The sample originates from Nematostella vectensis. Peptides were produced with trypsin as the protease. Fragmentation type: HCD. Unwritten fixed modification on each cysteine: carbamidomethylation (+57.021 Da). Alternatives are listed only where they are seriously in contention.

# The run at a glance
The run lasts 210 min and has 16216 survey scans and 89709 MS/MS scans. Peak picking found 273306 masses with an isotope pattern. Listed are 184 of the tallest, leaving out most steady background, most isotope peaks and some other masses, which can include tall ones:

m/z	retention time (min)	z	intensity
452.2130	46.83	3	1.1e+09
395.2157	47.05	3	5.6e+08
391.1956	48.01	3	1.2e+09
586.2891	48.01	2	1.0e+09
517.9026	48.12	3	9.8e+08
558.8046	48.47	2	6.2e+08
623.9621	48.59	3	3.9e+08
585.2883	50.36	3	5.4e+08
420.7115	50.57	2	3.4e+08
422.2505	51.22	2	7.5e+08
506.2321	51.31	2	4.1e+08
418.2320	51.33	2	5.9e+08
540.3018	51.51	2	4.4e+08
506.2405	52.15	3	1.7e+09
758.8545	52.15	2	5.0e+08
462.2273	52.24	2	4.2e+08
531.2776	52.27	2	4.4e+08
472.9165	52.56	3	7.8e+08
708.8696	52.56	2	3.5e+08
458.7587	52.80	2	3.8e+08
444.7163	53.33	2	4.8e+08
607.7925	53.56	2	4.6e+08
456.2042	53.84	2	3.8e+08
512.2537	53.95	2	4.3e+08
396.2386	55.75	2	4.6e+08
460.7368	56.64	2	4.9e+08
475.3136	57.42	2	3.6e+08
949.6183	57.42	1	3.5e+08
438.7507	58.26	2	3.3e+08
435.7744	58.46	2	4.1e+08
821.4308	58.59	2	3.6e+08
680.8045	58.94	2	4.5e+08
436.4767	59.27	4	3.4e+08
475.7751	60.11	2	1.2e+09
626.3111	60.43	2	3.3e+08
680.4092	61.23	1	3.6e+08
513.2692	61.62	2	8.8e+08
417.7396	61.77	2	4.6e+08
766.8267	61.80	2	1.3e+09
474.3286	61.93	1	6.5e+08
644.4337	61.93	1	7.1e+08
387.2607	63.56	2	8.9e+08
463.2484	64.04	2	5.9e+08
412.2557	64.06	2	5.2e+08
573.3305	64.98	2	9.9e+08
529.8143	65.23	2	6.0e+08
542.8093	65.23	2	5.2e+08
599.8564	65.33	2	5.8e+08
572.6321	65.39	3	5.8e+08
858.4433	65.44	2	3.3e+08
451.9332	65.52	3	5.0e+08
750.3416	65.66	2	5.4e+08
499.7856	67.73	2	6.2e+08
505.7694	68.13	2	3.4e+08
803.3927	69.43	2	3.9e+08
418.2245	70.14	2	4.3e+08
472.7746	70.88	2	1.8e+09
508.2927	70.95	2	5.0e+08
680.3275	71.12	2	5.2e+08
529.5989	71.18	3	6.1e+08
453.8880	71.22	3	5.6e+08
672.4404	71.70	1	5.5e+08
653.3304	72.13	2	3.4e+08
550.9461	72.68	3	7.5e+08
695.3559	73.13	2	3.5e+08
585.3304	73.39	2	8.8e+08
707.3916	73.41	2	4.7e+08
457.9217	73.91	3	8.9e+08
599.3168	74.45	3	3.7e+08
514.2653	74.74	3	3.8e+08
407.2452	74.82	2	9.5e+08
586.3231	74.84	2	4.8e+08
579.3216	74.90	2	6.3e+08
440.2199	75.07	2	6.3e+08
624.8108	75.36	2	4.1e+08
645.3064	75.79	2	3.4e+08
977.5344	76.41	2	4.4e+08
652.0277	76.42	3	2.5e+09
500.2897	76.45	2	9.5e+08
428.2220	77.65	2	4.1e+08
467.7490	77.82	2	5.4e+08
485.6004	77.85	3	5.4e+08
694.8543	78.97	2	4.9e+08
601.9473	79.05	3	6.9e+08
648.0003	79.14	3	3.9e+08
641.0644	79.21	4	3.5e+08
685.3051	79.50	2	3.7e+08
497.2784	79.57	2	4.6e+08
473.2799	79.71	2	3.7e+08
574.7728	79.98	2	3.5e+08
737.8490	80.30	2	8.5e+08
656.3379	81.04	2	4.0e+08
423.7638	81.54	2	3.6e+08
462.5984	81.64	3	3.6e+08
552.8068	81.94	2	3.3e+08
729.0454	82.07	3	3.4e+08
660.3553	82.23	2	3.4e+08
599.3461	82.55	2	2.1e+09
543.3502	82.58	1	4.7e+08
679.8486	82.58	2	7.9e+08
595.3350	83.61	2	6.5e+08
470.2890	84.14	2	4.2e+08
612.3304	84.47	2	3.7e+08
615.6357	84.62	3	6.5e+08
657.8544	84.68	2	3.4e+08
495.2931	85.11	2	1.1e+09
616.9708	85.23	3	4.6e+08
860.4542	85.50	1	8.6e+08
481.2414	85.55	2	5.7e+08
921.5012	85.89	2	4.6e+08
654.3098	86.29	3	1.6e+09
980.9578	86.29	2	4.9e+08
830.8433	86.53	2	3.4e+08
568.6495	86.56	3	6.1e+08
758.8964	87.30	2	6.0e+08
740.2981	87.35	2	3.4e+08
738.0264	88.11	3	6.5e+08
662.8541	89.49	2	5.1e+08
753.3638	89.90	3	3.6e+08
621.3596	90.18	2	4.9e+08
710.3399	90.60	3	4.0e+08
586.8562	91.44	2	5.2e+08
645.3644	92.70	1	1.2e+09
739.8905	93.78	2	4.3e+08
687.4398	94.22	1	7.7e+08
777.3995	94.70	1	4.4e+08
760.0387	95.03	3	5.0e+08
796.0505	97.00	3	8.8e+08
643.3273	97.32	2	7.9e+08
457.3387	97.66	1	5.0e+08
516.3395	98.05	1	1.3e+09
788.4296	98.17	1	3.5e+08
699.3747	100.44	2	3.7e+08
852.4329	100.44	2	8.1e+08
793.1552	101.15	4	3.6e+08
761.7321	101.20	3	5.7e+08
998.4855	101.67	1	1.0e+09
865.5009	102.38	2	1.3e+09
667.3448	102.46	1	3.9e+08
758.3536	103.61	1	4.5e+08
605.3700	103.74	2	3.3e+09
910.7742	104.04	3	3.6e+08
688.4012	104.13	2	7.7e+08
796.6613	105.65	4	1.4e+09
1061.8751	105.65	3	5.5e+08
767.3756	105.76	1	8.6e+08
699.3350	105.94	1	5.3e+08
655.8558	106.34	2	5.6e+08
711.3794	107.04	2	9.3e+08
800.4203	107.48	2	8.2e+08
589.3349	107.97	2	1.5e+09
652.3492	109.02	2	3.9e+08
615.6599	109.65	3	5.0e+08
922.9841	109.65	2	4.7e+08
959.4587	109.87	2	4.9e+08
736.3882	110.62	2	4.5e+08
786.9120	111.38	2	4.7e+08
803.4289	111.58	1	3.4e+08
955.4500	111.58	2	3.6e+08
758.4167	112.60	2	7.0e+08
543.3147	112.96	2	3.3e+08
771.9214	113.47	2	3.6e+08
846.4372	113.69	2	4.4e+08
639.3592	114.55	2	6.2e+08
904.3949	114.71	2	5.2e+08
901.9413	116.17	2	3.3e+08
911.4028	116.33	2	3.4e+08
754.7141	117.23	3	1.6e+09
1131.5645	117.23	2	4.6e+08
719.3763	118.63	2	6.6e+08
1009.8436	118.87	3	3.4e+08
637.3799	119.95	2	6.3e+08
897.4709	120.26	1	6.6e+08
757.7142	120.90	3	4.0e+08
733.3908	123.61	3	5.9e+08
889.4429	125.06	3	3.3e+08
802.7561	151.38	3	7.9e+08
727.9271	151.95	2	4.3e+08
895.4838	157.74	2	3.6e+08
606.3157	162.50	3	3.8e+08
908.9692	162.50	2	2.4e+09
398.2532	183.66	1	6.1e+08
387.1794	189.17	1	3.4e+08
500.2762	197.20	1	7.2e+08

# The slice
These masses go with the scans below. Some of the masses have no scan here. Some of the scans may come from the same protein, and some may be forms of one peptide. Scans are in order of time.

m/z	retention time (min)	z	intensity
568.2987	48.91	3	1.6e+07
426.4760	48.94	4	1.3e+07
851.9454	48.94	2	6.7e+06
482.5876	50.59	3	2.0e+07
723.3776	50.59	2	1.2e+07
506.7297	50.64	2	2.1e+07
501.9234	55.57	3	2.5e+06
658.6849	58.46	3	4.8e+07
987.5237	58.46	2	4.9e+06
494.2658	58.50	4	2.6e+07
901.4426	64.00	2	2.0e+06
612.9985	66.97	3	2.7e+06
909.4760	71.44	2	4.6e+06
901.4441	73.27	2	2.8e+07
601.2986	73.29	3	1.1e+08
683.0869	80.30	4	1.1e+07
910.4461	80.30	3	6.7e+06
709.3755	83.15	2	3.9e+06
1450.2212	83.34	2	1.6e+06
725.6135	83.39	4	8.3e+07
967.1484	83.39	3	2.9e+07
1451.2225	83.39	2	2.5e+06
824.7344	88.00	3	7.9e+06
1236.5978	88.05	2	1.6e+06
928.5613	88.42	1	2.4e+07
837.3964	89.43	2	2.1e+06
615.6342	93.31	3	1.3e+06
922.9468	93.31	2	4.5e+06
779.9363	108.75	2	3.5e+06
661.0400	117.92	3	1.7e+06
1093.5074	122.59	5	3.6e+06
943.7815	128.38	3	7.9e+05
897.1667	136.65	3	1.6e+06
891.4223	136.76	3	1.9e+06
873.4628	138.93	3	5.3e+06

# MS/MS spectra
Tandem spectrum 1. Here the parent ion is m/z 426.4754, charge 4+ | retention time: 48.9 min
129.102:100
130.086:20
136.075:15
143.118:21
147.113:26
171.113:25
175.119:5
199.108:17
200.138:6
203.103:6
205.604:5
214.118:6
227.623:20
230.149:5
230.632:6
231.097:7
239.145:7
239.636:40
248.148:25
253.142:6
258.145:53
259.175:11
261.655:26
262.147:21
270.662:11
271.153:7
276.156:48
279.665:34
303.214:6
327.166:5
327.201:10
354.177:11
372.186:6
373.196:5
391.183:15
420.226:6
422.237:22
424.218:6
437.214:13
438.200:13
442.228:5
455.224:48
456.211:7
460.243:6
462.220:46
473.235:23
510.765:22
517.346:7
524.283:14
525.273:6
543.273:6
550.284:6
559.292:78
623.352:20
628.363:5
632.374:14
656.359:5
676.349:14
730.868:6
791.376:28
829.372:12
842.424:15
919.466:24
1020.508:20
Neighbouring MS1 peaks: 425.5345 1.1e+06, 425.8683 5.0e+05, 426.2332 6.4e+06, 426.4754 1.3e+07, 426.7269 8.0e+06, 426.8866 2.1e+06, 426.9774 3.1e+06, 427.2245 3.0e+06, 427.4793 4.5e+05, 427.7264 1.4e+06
Candidates, best first:
1. EKNTLPTKDTIADEK	99%
Source protein: Thypedin (NEMVEDRAFT_v1g238389, A7RHW3)
Peak annotations: y1-18 (129.10); y1-17 (130.09); y1 (147.11); int(PT-28) (171.11); int(PT) (199.11); a2 (230.15); b2 (258.15); y2 (276.16); int(PTK) (327.20); b3-18 (354.18); b3 (372.19); y10^3 (373.20); y3 (391.18); int(PTKD) (442.23); b4-18 (455.22); b4-17 (456.21); y8^2 (460.24); y4 (462.22); b4 (473.24); y9^2 (510.77); y10-18^2 (550.28); y10^2 (559.29); int(PTKDTI) (656.36); y6 (676.35); y7 (791.38); y8 (919.47); y9 (1020.51)

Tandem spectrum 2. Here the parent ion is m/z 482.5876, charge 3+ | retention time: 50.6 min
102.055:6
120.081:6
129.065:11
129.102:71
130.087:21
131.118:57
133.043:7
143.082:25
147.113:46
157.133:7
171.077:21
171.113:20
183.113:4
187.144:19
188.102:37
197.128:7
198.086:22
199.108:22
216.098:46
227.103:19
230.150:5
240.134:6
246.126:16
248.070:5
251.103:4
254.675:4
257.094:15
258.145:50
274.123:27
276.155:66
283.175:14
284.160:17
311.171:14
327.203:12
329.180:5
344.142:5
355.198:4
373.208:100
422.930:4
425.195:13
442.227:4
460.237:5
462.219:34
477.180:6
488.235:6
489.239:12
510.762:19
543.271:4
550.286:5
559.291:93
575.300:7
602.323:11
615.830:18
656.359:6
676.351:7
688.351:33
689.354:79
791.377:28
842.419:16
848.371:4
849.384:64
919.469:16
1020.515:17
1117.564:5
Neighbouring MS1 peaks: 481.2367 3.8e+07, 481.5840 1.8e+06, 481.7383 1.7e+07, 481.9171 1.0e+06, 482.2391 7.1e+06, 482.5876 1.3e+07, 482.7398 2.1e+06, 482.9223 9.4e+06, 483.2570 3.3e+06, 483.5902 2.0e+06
Against scan 1, the neutral mass is about 257.13 Da lighter. Recurring here: that scan's y4, y6, y7, y8, y8^2, y9, y9^2 and y10^2. Shifted by that mass: scan 1's b4 to 216.10 (b2 here).
Candidates, best first:
1. NTLPTKDTIADEK	99%
Source protein: Thypedin (NEMVEDRAFT_v1g238389, A7RHW3)
Peak annotations: imm E (102.06); y1-18 (129.10); y1-17 (130.09); y1 (147.11); int(PT-28) (171.11); a2 (188.10); b2-18 (198.09); int(PT) (199.11); b2 (216.10); int(TK) (230.15); y2-18 (258.15); y2 (276.16); b3-18 (311.17); int(PTK) (327.20); b3 (329.18); int(PTKD) (442.23); y8^2 (460.24); y4 (462.22); y9^2 (510.76); int(PTKDT) (543.27); y10-18^2 (550.29); y10^2 (559.29); y5 (575.30); y11^2 (615.83); int(PTKDTI) (656.36); y6 (676.35); y7 (791.38); y8 (919.47); y9 (1020.52); y10 (1117.56)

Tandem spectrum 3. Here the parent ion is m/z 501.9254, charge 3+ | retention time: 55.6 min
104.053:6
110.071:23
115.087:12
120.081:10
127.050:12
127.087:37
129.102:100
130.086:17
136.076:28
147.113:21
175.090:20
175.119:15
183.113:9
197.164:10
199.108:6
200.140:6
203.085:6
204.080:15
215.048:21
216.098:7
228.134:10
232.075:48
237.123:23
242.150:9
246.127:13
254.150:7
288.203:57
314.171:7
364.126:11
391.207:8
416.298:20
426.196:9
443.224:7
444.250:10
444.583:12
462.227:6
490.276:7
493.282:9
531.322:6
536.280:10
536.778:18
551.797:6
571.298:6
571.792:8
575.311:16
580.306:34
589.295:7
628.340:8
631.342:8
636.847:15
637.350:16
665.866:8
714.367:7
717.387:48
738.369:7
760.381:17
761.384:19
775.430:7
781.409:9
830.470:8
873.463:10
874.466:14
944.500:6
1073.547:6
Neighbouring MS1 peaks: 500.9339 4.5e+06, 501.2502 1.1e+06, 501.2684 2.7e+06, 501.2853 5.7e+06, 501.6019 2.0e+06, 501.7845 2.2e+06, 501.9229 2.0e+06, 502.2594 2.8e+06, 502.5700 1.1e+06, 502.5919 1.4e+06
Candidates, best first:
1. ACIGGTNIGEDIRK	99%
Source protein: RNA helicase (NEMVEDRAFT_v1g236387, A7RIU5)
Peak annotations: y1-18 (129.10); y1-17 (130.09); y1 (147.11); y3-17^2 (200.14); a2 (204.08); int(GGT) (216.10); int(IGG) (228.13); b2 (232.08); y3 (416.30); y4 (531.32); y10^2 (551.80); y11-18^2 (571.30); y11-17^2 (571.79); y11^2 (580.31); y12-17^2 (628.34); y12^2 (636.85); y12^2 M+1 (637.35); y6 (717.39); y7 (830.47)

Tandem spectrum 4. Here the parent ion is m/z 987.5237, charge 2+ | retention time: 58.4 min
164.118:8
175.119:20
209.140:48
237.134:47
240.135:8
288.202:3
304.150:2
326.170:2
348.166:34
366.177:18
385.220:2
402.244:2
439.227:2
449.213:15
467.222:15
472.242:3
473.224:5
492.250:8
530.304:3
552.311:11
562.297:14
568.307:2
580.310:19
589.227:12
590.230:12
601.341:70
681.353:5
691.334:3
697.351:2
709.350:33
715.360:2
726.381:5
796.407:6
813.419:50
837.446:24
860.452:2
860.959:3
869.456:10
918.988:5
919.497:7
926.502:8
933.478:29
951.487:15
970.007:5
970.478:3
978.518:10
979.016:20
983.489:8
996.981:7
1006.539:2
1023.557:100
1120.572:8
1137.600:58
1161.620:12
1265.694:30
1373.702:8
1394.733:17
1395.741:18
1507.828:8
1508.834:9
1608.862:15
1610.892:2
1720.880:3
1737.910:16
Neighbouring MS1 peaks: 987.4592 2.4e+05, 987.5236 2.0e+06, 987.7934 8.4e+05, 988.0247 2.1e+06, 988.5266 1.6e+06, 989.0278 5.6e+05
Candidates, best first:
1. HVETLEKNPLPDAQNIR	99%
Source protein: Thypedin (NEMVEDRAFT_v1g238389, A7RHW3)
Peak annotations: y1 (175.12); a2 (209.14); b2 (237.13); y2 (288.20); int(LPD) (326.17); b3-18 (348.17); b3 (366.18); y3-17 (385.22); y3 (402.24); a4 (439.23); b4-18 (449.21); b4 (467.22); int(ETLE) (473.22); y4 (530.30); a5 (552.31); b5-18 (562.30); b5 (580.31); y5 (601.34); a6 (681.35); b6-18 (691.33); b6 (709.35); y7 (813.42); b7 (837.45); y15-18^2 (860.45); y15-18^2 M+1 (860.96); y15^2 (869.46); y16^2 (918.99); y16^2 M+1 (919.50); y8 (926.50); b8-18 (933.48); b8 (951.49); precursor-18^2 (978.52); precursor-17^2 (979.02); y9 (1023.56); y10-17 (1120.57); y10 (1137.60); b10 (1161.62); y11 (1265.69); b12 (1373.70); y12 (1394.73); y12 M+1 (1395.74); y13 (1507.83); y13 M+1 (1508.83); y14 (1608.86); y15-17 (1720.88); y15 (1737.91)

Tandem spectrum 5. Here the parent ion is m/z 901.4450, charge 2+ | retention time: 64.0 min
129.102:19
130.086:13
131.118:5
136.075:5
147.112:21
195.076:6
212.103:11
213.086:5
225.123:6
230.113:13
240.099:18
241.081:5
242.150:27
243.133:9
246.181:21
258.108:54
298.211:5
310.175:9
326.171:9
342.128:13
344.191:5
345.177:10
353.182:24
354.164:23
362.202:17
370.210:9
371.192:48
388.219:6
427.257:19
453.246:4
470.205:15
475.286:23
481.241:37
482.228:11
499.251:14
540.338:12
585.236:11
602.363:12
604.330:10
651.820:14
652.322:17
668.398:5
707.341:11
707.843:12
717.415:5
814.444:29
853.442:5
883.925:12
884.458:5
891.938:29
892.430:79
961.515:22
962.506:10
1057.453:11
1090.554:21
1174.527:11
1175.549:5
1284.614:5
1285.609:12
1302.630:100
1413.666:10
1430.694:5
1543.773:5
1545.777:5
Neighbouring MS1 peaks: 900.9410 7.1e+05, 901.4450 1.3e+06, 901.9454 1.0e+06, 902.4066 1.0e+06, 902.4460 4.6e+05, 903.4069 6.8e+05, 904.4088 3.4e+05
Candidates, best first:
1. QELQPDEFPDRAEVK with an M+1 precursor	99%
Source protein: Thypedin (NEMVEDRAFT_v1g238389, A7RHW3)
Peak annotations: y1-18 (129.10); y1-17 (130.09); y1 (147.11); int(PD) (213.09); int(EL-18) (225.12); a2 (230.11); b2-18 (240.10); b2-17 (241.08); int(LQ) (242.15); int(EL) (243.13); y2 (246.18); b2 (258.11); int(PDE) (342.13); b3-18 (353.18); b3-17 (354.16); b3 (371.19); b4-18 (481.24); b4-17 (482.23); b4 (499.25); y5 (602.36); y11^2 (651.82); y11^2 M+1 (652.32); y12-17^2 (707.34); y12-17^2 M+1 (707.84); y7 (814.44); precursor-18^2 (891.94); precursor-17^2 (892.43); y8 (961.52); y9 (1090.55); y11-18 (1284.61); y11-17 (1285.61); y11 (1302.63); y12-17 (1413.67); y12 (1430.69); y13 (1543.77)

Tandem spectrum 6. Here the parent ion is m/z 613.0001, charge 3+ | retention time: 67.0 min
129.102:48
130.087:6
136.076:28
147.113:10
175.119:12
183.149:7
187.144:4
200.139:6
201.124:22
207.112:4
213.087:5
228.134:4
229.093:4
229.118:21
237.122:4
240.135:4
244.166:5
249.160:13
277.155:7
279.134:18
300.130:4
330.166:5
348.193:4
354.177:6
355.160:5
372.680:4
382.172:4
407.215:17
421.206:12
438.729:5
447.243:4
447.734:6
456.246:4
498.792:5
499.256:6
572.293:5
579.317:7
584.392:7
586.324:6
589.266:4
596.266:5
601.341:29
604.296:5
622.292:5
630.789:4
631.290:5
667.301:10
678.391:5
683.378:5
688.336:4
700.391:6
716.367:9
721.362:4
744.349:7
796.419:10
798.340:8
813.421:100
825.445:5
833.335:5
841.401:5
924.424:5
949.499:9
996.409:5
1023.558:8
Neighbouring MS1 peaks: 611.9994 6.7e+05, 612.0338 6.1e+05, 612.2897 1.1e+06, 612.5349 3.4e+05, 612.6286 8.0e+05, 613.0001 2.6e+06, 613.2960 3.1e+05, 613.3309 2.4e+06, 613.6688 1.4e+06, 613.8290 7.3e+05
Against scan 4, this peptide measures about 137.05 Da lighter. The peaks in common include that scan's y1, y5, y7 and y9. Shifted by that mass: scan 4's b3 to 229.12 (b2 here), b4 to 330.17 (b3 here), b6 to 572.29 (b5 here), b7 to 700.39 (b6 here).
Candidates, best first:
1. VETLEKNPLPDAQNIR	99%
Source protein: Thypedin (NEMVEDRAFT_v1g238389, A7RHW3)
Peak annotations: y1 (175.12); int(NI-28) (200.14); a2 (201.12); int(PD) (213.09); int(NI) (228.13); b2 (229.12); b3 (330.17); y7^2 (407.22); b8-18^2 (447.24); b8-17^2 (447.73); b8^2 (456.25); b5 (572.29); y5 (601.34); b6 (700.39); y6 (716.37); b7-18 (796.42); y7 (813.42); y9 (1023.56)

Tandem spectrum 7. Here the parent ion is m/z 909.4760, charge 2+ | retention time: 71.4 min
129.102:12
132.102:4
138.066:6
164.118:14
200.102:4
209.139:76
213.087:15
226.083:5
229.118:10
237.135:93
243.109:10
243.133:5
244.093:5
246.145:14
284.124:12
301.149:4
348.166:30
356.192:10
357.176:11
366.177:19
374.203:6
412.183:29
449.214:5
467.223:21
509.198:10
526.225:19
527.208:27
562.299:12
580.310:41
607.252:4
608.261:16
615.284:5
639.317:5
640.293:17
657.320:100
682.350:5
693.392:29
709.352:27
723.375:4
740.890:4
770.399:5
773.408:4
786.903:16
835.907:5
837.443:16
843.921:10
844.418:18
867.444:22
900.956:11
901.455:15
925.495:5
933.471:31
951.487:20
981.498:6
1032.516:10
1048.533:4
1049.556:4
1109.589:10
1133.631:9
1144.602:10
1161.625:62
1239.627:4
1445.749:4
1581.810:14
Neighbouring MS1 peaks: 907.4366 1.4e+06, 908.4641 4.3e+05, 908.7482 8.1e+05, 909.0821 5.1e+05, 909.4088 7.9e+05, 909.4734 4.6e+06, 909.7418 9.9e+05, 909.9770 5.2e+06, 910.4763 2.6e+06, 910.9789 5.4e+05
Relative to scan 4, this peptide measures about 156.10 Da lighter. Shared peaks include scan 4's b2, b3, b4, b5, b6, b7, b8 and b10. Shifted by that mass: that scan's y2 to 132.10 (y1 here), y3 to 246.15 (y2 here), y4 to 374.20 (y3 here), y7 to 657.32 (y6 here), y8 to 770.40 (y7 here).
Candidates, best first:
1. HVETLEKNPLPDAQNI	99%
Source protein: Thypedin (NEMVEDRAFT_v1g238389, A7RHW3)
Peak annotations: y1 (132.10); int(AQ) (200.10); a2 (209.14); int(PD) (213.09); y2-17 (229.12); b2 (237.14); int(QN) (243.11); int(LE) (243.13); y2 (246.15); int(PDA) (284.12); b3-18 (348.17); y3-18 (356.19); y3-17 (357.18); b3 (366.18); y3 (374.20); int(PDAQ) (412.18); b4-18 (449.21); b4 (467.22); int(PDAQN) (526.23); b5-18 (562.30); b5 (580.31); y6-18 (639.32); y6-17 (640.29); y6 (657.32); b6 (709.35); y7 (770.40); b14^2 (786.90); b7 (837.44); b15^2 (843.92); b15^2 M+1 (844.42); precursor-17^2 (900.96); precursor-17^2 M+1 (901.46); b8-18 (933.47); b8 (951.49); y9 (981.50); b9 (1048.53); y10 (1109.59); a10 (1133.63); b10-17 (1144.60); b10 (1161.63); y14 (1581.81)

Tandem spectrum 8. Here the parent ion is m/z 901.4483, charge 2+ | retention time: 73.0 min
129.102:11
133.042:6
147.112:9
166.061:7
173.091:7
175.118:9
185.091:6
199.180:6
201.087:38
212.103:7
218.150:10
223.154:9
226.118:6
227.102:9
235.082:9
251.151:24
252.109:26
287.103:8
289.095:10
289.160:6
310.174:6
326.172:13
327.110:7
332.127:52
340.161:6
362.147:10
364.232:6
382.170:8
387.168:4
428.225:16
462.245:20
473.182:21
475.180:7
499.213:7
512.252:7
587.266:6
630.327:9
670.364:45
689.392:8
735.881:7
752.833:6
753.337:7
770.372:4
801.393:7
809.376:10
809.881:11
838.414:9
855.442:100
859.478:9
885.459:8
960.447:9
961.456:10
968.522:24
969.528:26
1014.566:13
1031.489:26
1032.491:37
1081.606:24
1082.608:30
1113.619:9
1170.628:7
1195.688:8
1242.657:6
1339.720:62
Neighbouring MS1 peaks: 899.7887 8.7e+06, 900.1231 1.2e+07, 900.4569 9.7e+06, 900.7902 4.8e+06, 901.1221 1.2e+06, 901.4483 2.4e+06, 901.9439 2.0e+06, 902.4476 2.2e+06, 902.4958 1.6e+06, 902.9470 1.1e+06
Candidates, best first:
1. AEMMPEVLPDRSEVAK	99%
Source protein: Thypedin (NEMVEDRAFT_v1g238389, A7RHW3)
Peak annotations: y1-18 (129.10); y1 (147.11); a2 (173.09); b2 (201.09); y2 (218.15); int(PEV) (326.17); b3 (332.13); y12^2 (670.36); y6 (689.39); y13^2 (735.88); y14^2 (801.39); y9 (1014.57); y10 (1113.62); y11 (1242.66); y12 (1339.72)

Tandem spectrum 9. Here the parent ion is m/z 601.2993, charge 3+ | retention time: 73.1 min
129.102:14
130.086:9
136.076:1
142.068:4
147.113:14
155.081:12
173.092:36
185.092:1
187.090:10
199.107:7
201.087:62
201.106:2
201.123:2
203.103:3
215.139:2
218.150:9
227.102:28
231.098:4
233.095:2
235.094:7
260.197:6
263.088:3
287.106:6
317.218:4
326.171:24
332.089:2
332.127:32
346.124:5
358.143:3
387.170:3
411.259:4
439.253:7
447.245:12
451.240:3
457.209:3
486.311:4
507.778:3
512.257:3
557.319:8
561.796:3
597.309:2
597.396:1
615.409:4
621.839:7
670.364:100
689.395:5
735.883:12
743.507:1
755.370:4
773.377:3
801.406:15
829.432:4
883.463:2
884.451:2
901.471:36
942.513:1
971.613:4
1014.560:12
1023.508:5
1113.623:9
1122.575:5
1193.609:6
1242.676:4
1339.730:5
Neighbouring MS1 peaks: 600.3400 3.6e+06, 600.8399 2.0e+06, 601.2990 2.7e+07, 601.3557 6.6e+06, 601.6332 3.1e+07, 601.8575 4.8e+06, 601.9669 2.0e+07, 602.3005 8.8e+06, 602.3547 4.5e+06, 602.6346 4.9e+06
Same neutral mass as scan 8, at another charge and at about the same time. The peaks in common include scan 8's y6, y9, y10, y11, y12, y12^2, y13^2 and y14^2.
Candidates, best first:
1. AEMMPEVLPDRSEVAK	99%
Source protein: Thypedin (NEMVEDRAFT_v1g238389, A7RHW3)
Peak annotations: y1-18 (129.10); y1-17 (130.09); y1 (147.11); a2 (173.09); int(PE-28) (199.11); b2 (201.09); y2-17 (201.12); y2 (218.15); int(PE) (227.10); int(MM-28) (235.09); int(MM) (263.09); y3 (317.22); int(PEV) (326.17); b3 (332.13); int(MPE) (358.14); int(PEVL) (439.25); y8^2 (451.24); int(MPEV) (457.21); y9^2 (507.78); y10^2 (557.32); y11^2 (621.84); y12^2 (670.36); y6 (689.40); y13^2 (735.88); y14^2 (801.41); y8-18 (883.46); y8-17 (884.45); y8 (901.47); y9 (1014.56); y10 (1113.62); y11 (1242.68); y12 (1339.73)

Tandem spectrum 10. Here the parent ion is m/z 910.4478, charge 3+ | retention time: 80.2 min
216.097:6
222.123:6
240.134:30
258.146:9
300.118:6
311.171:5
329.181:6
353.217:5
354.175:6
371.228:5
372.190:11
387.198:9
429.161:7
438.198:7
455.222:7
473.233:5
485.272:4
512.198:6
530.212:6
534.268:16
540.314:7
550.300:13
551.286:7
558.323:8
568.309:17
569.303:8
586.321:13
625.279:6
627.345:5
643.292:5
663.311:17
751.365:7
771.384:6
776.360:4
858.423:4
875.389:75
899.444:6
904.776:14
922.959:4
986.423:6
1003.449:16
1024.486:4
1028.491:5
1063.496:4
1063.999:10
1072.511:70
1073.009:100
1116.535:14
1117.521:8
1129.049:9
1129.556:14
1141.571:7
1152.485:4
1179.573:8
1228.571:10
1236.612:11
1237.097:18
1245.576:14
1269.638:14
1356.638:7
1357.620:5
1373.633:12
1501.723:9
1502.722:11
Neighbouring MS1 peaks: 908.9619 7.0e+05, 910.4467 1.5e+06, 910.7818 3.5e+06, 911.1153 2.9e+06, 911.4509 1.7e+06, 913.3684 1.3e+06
Candidates, best first:
1. EKNTLPSDETIKQELQPDEFPDR	99%
Source protein: Thypedin (NEMVEDRAFT_v1g238389, A7RHW3)
Peak annotations: int(NT) (216.10); b2-18 (240.13); b2 (258.15); int(PSD) (300.12); int(NTL-18) (311.17); int(NTL) (329.18); b3-18 (354.18); b3 (372.19); y3 (387.20); int(PSDE) (429.16); y7^2 (438.20); b4-18 (455.22); b4 (473.23); int(PSDET) (530.21); y4 (534.27); a5 (558.32); b5-18 (568.31); b5 (586.32); int(PSDETI) (643.29); y5 (663.31); y12^2 (751.37); y14^2 (858.42); y7 (875.39); precursor-17^3 (904.78); y15^2 (922.96); y8-17 (986.42); y8 (1003.45); y18-18^2 (1063.50); y18-17^2 (1064.00); y18^2 (1072.51); y18^2 M+1 (1073.01); y9 (1116.54); y19^2 (1129.05); y19^2 M+1 (1129.56); y20^2 (1179.57); y21^2 (1236.61); y10 (1245.58); y11 (1373.63); y12 (1501.72); y12 M+1 (1502.72)

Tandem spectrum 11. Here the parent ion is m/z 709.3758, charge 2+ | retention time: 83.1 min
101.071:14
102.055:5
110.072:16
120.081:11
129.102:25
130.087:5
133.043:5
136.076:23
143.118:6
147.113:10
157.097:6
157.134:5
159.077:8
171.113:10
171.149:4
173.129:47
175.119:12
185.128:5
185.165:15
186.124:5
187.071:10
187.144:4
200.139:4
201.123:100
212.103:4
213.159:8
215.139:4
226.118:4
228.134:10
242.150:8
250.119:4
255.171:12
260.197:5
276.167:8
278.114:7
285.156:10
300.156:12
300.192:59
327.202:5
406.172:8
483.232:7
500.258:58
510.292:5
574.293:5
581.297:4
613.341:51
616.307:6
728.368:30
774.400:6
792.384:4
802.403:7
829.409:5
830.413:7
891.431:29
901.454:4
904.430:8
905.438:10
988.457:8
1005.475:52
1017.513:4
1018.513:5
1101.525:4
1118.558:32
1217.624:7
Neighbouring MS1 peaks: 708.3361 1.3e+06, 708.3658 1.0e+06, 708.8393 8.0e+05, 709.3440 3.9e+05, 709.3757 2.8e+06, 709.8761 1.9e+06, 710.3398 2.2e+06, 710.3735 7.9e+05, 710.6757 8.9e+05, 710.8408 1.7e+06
Candidates, best first:
1. SLVINYDLPNNR	99%
Source protein: RNA helicase (NEMVEDRAFT_v1g236387, A7RIU5)
Peak annotations: imm Y (136.08); a2 (173.13); y1 (175.12); int(LV-28) (185.17); int(IN-28) (200.14); b2 (201.12); int(PN) (212.10); int(LV) (213.16); int(IN) (228.13); int(NY-28) (250.12); int(NY) (278.11); b3 (300.19); int(VIN) (327.20); y4-17 (483.23); y4 (500.26); b5-17 (510.29); y5 (613.34); y6 (728.37); y7 (891.43); y8-17 (988.46); y8 (1005.48); y9-17 (1101.53); y9 (1118.56); y10 (1217.62)

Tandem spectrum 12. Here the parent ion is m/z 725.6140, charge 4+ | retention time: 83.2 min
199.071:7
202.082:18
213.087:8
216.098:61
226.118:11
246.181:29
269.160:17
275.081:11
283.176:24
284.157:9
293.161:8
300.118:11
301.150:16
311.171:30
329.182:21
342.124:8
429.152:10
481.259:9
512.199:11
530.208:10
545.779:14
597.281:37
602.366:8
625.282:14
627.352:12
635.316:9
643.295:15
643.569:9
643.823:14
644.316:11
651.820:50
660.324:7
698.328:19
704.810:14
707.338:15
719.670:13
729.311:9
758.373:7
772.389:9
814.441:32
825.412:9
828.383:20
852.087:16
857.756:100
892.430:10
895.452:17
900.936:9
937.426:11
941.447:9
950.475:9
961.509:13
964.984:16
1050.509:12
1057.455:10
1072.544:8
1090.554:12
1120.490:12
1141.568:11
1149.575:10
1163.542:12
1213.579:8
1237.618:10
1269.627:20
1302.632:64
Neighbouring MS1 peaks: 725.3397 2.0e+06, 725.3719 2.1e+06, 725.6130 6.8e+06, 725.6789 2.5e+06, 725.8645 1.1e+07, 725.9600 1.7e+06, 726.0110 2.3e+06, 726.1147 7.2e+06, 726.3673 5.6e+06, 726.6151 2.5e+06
Candidates, best first:
1. NTLPSDETIKQELQPDEFPDRAEVK	99%
Source protein: Thypedin (NEMVEDRAFT_v1g238389, A7RHW3)
Peak annotations: b2-17 (199.07); int(PD) (213.09); b2 (216.10); int(QP) (226.12); y2 (246.18); int(PSD) (300.12); b3-18 (311.17); b3 (329.18); y8^2 (481.26); int(PSDET) (530.21); y9^2 (545.78); y5 (602.37); int(PSDETI) (643.30); y22^4 (643.57); y22^4 M+1 (643.82); y11^2 (651.82); y12-17^2 (707.34); y13^2 (772.39); y7 (814.44); y21^3 (825.41); y22^3 (857.76); y15-17^2 (892.43); y23^3 (895.45); y15^2 (900.94); y8 (961.51); y16^2 (964.98); y9-18 (1072.54); y9 (1090.55); y11 (1302.63)

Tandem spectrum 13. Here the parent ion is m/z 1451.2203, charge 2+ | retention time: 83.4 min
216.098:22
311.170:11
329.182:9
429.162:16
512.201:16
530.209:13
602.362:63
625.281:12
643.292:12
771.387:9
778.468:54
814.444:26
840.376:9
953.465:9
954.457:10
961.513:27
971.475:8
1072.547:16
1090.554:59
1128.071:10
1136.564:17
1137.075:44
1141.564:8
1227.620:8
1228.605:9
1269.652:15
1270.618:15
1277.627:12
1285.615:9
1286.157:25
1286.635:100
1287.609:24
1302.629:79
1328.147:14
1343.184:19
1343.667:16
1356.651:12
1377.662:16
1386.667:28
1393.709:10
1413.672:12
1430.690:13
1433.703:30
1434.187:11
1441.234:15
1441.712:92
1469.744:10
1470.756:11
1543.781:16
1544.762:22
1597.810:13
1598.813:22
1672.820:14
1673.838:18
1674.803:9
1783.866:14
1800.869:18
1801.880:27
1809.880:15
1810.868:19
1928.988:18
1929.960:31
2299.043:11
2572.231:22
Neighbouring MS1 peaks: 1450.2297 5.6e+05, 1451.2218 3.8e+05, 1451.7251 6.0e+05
Candidates, best first:
1. NTLPSDETIKQ[Deamidated]ELQPDEFPDRAEVK with an M+1 precursor	85%
Source protein: Thypedin (NEMVEDRAFT_v1g238389, A7RHW3)
Peak annotations: b2 (216.10); b3-18 (311.17); b3 (329.18); int(PSDE) (429.16); int(PSDET) (530.21); y5 (602.36); int(PSDETI) (643.29); y7 (814.44); b8-18 (840.38); b9-18 (953.47); b9-17 (954.46); y8 (961.51); b9 (971.48); y18^2 (1072.55); y9 (1090.55); y19-18^2 (1128.07); y19^2 (1137.08); b11 (1228.61); y22-18^2 (1277.63); y11-17 (1285.62); y22^2 (1286.64); y11 (1302.63); b23^2 (1328.15); y23^2 (1343.18); b24^2 (1377.66); y24^2 (1393.71); y12-17 (1413.67); y12 (1430.69); precursor-18^2 (1441.71); b13 (1470.76); y13 (1543.78); b14 (1598.81); y14 (1672.82); y15-18 (1783.87); y15 (1801.88); b16 (1810.87); y16 (1929.96); b20 (2299.04); y22 (2572.23)

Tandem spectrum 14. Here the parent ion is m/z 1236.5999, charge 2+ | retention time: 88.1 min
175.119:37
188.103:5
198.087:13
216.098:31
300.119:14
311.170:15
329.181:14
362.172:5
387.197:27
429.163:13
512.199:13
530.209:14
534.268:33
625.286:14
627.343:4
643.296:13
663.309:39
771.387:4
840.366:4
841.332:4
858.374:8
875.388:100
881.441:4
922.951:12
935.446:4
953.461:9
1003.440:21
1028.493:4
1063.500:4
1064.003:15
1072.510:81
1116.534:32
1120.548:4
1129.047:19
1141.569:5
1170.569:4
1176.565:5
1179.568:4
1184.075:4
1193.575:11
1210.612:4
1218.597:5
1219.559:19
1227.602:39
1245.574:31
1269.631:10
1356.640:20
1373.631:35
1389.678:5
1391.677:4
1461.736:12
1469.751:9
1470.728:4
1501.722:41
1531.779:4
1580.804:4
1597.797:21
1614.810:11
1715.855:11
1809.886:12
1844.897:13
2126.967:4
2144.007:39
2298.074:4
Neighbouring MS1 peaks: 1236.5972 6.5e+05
Compared with scan 10, this peptide measures about 257.14 Da lighter. The peaks in common include that scan's y9, y10, y11, y12, y15^2, y18^2, y19^2 and y20^2. Shifted by that mass: that scan's b4 to 216.10 (b2 here), b5 to 329.18 (b3 here).
Candidates, best first:
1. NTLPSDETIKQELQPDEFPDR	99%
Source protein: Thypedin (NEMVEDRAFT_v1g238389, A7RHW3)
Peak annotations: y1 (175.12); a2 (188.10); b2-18 (198.09); b2 (216.10); int(PSD) (300.12); b3-18 (311.17); b3 (329.18); y3 (387.20); int(PSDE) (429.16); int(PSDET) (530.21); y4 (534.27); int(PSDETI) (643.30); y5 (663.31); b8-18 (840.37); b8 (858.37); y7 (875.39); y15^2 (922.95); b9-18 (953.46); y8 (1003.44); y18-18^2 (1063.50); y18-17^2 (1064.00); y18^2 (1072.51); y9 (1116.53); y19-17^2 (1120.55); y19^2 (1129.05); y20-18^2 (1170.57); y20^2 (1179.57); y10 (1245.57); y11 (1373.63); b13 (1469.75); y12 (1501.72); b14 (1597.80); y13 (1614.81); y14 (1715.86); b16 (1809.89); y15 (1844.90); y18-17 (2126.97); y18 (2144.01); b20 (2298.07)

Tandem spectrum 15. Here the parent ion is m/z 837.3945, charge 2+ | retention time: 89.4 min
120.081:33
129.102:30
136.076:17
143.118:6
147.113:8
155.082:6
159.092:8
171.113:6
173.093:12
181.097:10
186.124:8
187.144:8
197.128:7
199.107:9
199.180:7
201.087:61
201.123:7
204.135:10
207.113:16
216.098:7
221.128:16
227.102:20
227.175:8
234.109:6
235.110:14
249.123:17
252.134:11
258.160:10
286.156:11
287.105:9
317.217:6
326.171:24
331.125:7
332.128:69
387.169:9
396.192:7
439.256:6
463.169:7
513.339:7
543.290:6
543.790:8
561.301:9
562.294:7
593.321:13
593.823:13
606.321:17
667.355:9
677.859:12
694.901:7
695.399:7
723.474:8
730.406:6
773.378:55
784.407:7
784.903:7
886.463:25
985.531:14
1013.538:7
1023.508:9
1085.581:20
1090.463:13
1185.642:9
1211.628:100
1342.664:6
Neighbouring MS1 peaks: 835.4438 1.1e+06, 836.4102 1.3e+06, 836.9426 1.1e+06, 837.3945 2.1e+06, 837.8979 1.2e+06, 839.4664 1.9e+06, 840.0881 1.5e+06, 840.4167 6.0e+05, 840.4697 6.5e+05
Against scan 9, the neutral mass is about 128.10 Da lighter. The peaks in common include scan 9's b2 and b3. Shifted by that mass: scan 9's y6 to 561.30 (y5 here), y8 to 773.38 (y7 here), y9 to 886.46 (y8 here), y10 to 985.53 (y9 here), y12 to 1211.63 (y11 here).
Candidates, best first:
1. AEMMPEVLPDRSEVA	99%
Source protein: Thypedin (NEMVEDRAFT_v1g238389, A7RHW3)
Peak annotations: y2-18 (171.11); a2 (173.09); int(PE-28) (199.11); b2 (201.09); int(PE) (227.10); int(PEV) (326.17); b3 (332.13); int(PEVL) (439.26); b4 (463.17); y5-18 (543.29); y5 (561.30); y11^2 (606.32); y7 (773.38); y8 (886.46); y9 (985.53); y11 (1211.63); y12 (1342.66)

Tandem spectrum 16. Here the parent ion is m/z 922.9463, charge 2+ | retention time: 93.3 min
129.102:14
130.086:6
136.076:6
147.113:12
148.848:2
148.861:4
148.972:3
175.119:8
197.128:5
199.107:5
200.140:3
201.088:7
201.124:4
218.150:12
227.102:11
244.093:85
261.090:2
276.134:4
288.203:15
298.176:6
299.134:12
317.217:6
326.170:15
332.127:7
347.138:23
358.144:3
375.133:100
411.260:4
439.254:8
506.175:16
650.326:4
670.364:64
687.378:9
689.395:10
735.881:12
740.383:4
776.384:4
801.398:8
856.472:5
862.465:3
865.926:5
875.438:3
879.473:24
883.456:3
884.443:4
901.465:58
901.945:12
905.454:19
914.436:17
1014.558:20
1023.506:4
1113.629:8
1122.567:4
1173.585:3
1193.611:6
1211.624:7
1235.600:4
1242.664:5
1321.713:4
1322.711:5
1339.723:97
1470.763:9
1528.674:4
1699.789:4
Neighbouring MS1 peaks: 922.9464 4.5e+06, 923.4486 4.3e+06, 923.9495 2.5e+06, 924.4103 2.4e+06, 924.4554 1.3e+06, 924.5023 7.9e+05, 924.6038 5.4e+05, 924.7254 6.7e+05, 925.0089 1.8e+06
Relative to scan 8, this peptide measures about 43.00 Da heavier. The peaks in common include scan 8's y6, y9, y10, y11, y12, y12^2, y13^2 and y14^2. Moved by the same mass: scan 8's b3 to 375.13.
Candidates, best first:
1. [Carbamyl]-AEMMPEVLPDRSEVAK	90%
Source protein: Thypedin (NEMVEDRAFT_v1g238389, A7RHW3)
Peak annotations: y1-18 (129.10); y1-17 (130.09); y1 (147.11); int(PE-28) (199.11); y2-18 (200.14); y2-17 (201.12); y2 (218.15); int(PE) (227.10); b2 (244.09); int(EM) (261.09); y3 (317.22); int(PEV) (326.17); a3 (347.14); int(MPE) (358.14); b3 (375.13); int(PEVL) (439.25); b4 (506.18); y12^2 (670.36); y6 (689.40); y13^2 (735.88); y14^2 (801.40); y15^2 (865.93); y8-18 (883.46); y8-17 (884.44); precursor-17^2 (914.44); y9 (1014.56); y10 (1113.63); y11 (1242.66); y12-18 (1321.71); y12-18 M+1 (1322.71); y12 (1339.72); y13 (1470.76); b13 (1528.67)

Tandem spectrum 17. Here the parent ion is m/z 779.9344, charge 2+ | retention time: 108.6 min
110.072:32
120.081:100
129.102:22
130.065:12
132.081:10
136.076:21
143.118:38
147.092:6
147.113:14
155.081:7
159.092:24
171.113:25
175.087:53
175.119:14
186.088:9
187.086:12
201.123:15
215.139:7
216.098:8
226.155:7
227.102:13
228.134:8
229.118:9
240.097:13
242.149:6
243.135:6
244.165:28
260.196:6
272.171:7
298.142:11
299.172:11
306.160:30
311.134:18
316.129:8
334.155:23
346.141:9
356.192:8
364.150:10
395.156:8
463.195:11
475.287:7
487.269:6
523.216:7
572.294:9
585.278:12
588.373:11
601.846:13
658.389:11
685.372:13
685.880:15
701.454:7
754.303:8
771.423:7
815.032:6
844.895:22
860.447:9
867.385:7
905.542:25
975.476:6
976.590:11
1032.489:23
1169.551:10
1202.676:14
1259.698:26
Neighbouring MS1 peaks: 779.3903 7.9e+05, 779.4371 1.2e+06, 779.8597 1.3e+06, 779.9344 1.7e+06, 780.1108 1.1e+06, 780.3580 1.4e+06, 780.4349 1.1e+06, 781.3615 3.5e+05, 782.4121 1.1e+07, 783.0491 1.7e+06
Candidates, best first:
1. GIQGPEAGFILNTLK with an M+1 precursor	99%
Source protein: Carboxylic ester hydrolase (NEMVEDRAFT_v1g244109, A7SBE0)
Peak annotations: imm F (120.08); y1-18 (129.10); a2 (143.12); y1 (147.11); b2 (171.11); y2 (260.20); int(PEA) (298.14); b3 (299.17); b4 (356.19); y4 (475.29); y5 (588.37); y11^2 (601.85); y13-18^2 (685.37); y13-18^2 M+1 (685.88); y6 (701.45); y8 (905.54); y9 (976.59); y11 (1202.68); y12 (1259.70)

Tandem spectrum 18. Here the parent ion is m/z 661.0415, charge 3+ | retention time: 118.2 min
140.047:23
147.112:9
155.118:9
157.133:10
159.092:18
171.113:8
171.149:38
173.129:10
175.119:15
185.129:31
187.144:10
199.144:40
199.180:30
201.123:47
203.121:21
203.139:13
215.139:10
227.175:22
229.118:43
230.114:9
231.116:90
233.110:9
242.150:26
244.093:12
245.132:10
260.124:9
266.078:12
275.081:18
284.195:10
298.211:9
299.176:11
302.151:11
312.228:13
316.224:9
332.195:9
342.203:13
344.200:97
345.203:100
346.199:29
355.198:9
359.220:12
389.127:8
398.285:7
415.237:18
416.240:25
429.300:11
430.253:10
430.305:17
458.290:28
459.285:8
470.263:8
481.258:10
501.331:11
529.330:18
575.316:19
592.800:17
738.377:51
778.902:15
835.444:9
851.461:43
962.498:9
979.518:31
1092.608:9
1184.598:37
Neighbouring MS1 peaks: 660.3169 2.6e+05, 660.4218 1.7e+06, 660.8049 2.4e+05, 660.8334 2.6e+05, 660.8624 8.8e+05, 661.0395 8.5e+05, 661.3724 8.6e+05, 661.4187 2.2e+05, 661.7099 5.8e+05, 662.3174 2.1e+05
Candidates, best first:
1. VVLLSATLPHEILEMTSK	65%
Source protein: RNA helicase (NEMVEDRAFT_v1g236387, A7RIU5), if the peptide is right
Peak annotations: y1 (147.11); y3-18^2 (159.09); a2 (171.15); b2 (199.14); b3 (312.23); y10^2 (592.80); y14^2 (778.90); y15^2 (835.44); y10 (1184.60)

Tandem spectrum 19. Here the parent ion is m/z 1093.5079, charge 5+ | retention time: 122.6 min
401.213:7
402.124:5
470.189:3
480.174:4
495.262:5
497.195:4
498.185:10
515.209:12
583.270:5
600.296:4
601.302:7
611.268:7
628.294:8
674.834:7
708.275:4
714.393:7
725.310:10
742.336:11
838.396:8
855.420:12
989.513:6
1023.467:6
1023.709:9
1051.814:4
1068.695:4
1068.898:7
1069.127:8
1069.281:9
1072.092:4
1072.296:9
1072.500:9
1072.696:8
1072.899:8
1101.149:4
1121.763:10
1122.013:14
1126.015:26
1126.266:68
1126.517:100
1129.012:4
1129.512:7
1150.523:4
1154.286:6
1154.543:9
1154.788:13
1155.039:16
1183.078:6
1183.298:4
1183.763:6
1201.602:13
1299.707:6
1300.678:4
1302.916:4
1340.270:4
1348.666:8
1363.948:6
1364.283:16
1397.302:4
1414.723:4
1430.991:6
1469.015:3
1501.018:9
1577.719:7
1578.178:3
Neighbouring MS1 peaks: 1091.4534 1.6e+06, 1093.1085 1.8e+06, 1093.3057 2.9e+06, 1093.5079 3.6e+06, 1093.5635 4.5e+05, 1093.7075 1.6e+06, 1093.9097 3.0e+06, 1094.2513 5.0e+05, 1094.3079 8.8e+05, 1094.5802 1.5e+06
Candidates, best first: unknown

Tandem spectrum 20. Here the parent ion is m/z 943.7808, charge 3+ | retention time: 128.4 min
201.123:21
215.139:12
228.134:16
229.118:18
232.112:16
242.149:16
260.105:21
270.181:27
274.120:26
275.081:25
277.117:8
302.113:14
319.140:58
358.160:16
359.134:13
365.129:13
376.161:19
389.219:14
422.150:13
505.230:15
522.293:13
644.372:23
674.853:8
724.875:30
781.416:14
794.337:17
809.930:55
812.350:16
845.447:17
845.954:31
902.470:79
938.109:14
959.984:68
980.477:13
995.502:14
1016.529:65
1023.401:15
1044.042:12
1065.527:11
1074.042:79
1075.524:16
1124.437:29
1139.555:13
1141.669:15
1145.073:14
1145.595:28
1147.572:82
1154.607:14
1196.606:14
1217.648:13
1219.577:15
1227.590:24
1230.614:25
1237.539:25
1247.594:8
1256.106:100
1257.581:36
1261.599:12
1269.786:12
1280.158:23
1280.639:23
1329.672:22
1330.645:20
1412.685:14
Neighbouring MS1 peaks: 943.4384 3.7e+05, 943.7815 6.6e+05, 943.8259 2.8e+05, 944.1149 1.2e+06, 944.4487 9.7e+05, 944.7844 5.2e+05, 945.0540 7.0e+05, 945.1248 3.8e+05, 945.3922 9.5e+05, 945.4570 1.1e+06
Candidates, best first:
1. NGFGCFDLDNAGITGEFVRDELINR	99%
Source protein: SGNH hydrolase-type esterase domain-containing protein (NEMVEDRAFT_v1g114326, A7SDI5)
Peak annotations: int(DL-28) (201.12); int(IT) (215.14); int(IN) (228.13); int(DL) (229.12); int(AGI) (242.15); int(EF) (277.12); b3-17 (302.11); b3 (319.14); int(DEL) (358.16); b4-17 (359.13); int(FGC) (365.13); b4 (376.16); int(GFGC) (422.15); y5 (644.37); y12^2 (724.88); y13^2 (781.42); y14^2 (809.93); y15^2 (845.45); y15^2 M+1 (845.95); y16^2 (902.47); precursor-17^3 (938.11); y17^2 (959.98); y18^2 (1016.53); y19-17^2 (1065.53); y19^2 (1074.04); y20^2 (1147.57); y21^2 (1227.59); y22-17^2 (1247.59); y22^2 (1256.11)

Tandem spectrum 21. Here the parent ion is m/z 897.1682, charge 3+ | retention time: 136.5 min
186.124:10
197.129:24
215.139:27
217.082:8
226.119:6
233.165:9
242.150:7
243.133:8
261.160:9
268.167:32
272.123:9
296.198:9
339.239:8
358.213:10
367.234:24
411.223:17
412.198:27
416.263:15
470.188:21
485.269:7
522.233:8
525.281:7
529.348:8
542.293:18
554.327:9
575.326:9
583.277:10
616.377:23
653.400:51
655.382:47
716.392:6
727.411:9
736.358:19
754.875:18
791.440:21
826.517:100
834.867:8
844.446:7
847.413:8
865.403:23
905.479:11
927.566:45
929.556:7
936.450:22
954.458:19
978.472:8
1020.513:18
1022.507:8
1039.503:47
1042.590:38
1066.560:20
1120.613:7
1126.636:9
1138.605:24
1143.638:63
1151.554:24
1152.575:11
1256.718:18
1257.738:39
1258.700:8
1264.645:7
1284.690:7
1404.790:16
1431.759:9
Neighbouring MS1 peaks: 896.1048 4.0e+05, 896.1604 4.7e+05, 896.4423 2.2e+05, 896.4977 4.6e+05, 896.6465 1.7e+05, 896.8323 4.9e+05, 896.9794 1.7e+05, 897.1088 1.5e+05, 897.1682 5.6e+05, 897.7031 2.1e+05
Candidates, best first:
1. TGKPGLVPVVDGYFLTDTPLSLLQR with an M+3 precursor	90%
Source protein: Carboxylic ester hydrolase (NEMVEDRAFT_v1g244109, A7SBE0)
Peak annotations: int(PGL) (268.17); int(VDG) (272.12); int(VPV) (296.20); int(PGLV) (367.23); int(PVVD) (411.22); y3 (416.26); y4 (529.35); b6 (554.33); y5 (616.38); b7 (653.40); y7 (826.52); y8 (927.57); y9 (1042.59); y10 (1143.64); y11 (1256.72)

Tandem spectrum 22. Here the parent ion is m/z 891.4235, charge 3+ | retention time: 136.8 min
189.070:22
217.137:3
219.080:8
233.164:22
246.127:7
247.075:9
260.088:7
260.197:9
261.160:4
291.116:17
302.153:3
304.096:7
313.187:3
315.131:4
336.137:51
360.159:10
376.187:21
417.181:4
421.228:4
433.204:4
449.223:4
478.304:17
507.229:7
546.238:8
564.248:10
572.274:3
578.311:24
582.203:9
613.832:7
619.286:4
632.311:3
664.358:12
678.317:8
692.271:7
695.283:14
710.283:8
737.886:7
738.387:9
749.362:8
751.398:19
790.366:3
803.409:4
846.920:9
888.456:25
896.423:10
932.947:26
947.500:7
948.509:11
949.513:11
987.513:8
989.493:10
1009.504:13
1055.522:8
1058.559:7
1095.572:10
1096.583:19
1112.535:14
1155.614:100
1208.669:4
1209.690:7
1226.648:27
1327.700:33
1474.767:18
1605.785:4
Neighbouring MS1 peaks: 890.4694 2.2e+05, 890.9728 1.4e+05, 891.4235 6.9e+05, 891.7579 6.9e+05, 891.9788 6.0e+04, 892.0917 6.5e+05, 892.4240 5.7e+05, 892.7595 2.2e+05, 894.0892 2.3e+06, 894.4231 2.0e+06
Candidates, best first:
1. GMFIDMIGDSMFTAPAVHSADAFIK	99%
Source protein: Carboxylic ester hydrolase (NEMVEDRAFT_v1g244109, A7SBE0)
Peak annotations: b2 (189.07); int(SM) (219.08); int(FI-28) (233.16); int(DM) (247.08); int(GDS) (260.09); y2 (260.20); int(FI) (261.16); int(MIG) (302.15); b3 (336.14); int(IDM) (360.16); int(FID) (376.19); int(DMIG) (417.18); a4 (421.23); b4 (449.22); y4 (478.30); int(MFID) (507.23); b5-18 (546.24); b5 (564.25); y11^2 (578.31); y12^2 (613.83); y6 (664.36); b6 (695.28); y14^2 (737.89); y14^2 M+1 (738.39); y7 (751.40); b7-18 (790.37); y15^2 (803.41); y16^2 (846.92); y8 (888.46); y18^2 (932.95); y9 (987.51); y19^2 (989.49); y10 (1058.56); y21^2 (1112.54); y11 (1155.61); y12 (1226.65); y13 (1327.70); y14 (1474.77); y15 (1605.79)

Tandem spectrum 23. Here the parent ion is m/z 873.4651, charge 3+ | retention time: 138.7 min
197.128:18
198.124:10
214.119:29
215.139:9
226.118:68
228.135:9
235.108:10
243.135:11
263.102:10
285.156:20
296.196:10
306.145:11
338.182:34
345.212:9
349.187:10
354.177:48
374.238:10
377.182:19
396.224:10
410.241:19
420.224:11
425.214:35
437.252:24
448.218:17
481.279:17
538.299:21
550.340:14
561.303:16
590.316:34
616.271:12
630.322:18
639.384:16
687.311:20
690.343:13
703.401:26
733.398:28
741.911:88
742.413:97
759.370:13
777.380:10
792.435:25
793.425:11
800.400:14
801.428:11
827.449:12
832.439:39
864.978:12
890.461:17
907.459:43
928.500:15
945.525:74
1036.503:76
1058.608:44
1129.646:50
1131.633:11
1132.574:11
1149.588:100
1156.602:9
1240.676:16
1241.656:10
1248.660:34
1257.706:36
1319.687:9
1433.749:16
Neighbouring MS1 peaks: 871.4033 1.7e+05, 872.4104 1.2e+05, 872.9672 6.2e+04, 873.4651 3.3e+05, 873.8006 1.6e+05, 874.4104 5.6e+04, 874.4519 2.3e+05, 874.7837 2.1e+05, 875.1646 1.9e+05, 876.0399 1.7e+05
Candidates, best first:
1. AAAYALESLPVVNAVIEDNQIVYR	99%
Source protein: Dihydrolipoyllysine-residue succinyltransferase component of 2-oxoglutarate dehydrogenase complex, mitochondrial (NEMVEDRAFT_v1g228101, A7RIS0)
Peak annotations: b3 (214.12); int(VNA) (285.16); int(PVV) (296.20); int(AAY) (306.15); y2 (338.18); a4 (349.19); b4 (377.18); int(PVVN) (410.24); y3-17 (420.22); y3 (437.25); b5 (448.22); int(PVVNA) (481.28); y4 (550.34); b6 (561.30); b7 (690.34); b8-18 (759.37); b8 (777.38); y6 (792.44); y15^2 (864.98); b9 (890.46); y7 (907.46); y8 (1036.50); y9-17 (1132.57); y9 (1149.59); y10 (1248.66); y11 (1319.69); y12 (1433.75)

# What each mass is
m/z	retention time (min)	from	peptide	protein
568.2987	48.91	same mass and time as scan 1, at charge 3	EKNTLPTKDTIADEK	Thypedin (A7RHW3)
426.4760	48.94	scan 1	EKNTLPTKDTIADEK	Thypedin (A7RHW3)
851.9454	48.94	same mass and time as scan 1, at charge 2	EKNTLPTKDTIADEK	Thypedin (A7RHW3)
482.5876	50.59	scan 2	NTLPTKDTIADEK	Thypedin (A7RHW3)
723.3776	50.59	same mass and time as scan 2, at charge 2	NTLPTKDTIADEK	Thypedin (A7RHW3)
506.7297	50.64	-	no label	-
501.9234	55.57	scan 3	ACIGGTNIGEDIRK	RNA helicase (A7RIU5)
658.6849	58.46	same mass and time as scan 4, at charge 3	HVETLEKNPLPDAQNIR	Thypedin (A7RHW3)
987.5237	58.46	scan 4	HVETLEKNPLPDAQNIR	Thypedin (A7RHW3)
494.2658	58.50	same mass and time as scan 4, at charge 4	HVETLEKNPLPDAQNIR	Thypedin (A7RHW3)
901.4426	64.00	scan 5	QELQPDEFPDRAEVK with an M+1 precursor	Thypedin (A7RHW3)
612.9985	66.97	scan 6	VETLEKNPLPDAQNIR	Thypedin (A7RHW3)
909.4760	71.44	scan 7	HVETLEKNPLPDAQNI	Thypedin (A7RHW3)
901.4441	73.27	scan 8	AEMMPEVLPDRSEVAK	Thypedin (A7RHW3)
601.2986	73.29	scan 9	AEMMPEVLPDRSEVAK	Thypedin (A7RHW3)
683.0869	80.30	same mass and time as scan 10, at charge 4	EKNTLPSDETIKQELQPDEFPDR	Thypedin (A7RHW3)
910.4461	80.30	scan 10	EKNTLPSDETIKQELQPDEFPDR	Thypedin (A7RHW3)
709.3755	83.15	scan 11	SLVINYDLPNNR	RNA helicase (A7RIU5)
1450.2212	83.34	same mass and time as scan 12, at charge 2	NTLPSDETIKQELQPDEFPDRAEVK	Thypedin (A7RHW3)
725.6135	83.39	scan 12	NTLPSDETIKQELQPDEFPDRAEVK	Thypedin (A7RHW3)
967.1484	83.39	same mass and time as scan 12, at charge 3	NTLPSDETIKQELQPDEFPDRAEVK	Thypedin (A7RHW3)
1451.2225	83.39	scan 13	NTLPSDETIKQ[Deamidated]ELQPDEFPDRAEVK with an M+1 precursor	Thypedin (A7RHW3)
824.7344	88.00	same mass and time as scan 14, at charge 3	NTLPSDETIKQELQPDEFPDR	Thypedin (A7RHW3)
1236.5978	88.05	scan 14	NTLPSDETIKQELQPDEFPDR	Thypedin (A7RHW3)
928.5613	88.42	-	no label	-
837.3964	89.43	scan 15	AEMMPEVLPDRSEVA	Thypedin (A7RHW3)
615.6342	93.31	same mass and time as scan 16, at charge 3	[Carbamyl]-AEMMPEVLPDRSEVAK	Thypedin (A7RHW3)
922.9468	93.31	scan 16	[Carbamyl]-AEMMPEVLPDRSEVAK	Thypedin (A7RHW3)
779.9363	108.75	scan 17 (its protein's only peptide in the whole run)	GIQGPEAGFILNTLK with an M+1 precursor	Carboxylic ester hydrolase (A7SBE0) (rests on one peptide)
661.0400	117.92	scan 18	VVLLSATLPHEILEMTSK (uncertain)	RNA helicase (A7RIU5), if the peptide is right
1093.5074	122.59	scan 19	no label	-
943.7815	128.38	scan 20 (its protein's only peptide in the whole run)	NGFGCFDLDNAGITGEFVRDELINR	SGNH hydrolase-type esterase domain-containing protein (A7SDI5) (rests on one peptide)
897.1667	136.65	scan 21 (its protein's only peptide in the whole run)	TGKPGLVPVVDGYFLTDTPLSLLQR with an M+3 precursor	Carboxylic ester hydrolase (A7SBE0) (rests on one peptide)
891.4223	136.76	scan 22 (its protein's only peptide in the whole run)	GMFIDMIGDSMFTAPAVHSADAFIK	Carboxylic ester hydrolase (A7SBE0) (rests on one peptide)
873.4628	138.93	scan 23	AAAYALESLPVVNAVIEDNQIVYR	Dihydrolipoyllysine-residue succinyltransferase component of 2-oxoglutarate dehydrogenase complex, mitochondrial (A7RIS0)

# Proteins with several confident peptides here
- Scans 1, 2, 4, 5, 6, 7, 8, 9, 10, 12, 13, 14, 15 and 16: 11 peptides of Thypedin (NEMVEDRAFT_v1g238389, A7RHW3). These scans cover residues 27-53, 67-81 and 99-131 of its 348 residues.
- Scans 3 and 11: 2 peptides of RNA helicase (NEMVEDRAFT_v1g236387, A7RIU5). These scans cover residues 135-148 and 343-354 of its 407 residues. Scan 18 may belong here too.
- Scans 17, 21 and 22: 3 peptides of Carboxylic ester hydrolase (NEMVEDRAFT_v1g244109, A7SBE0). These scans cover residues 286-310, 393-417 and 464-478 of its 578 residues.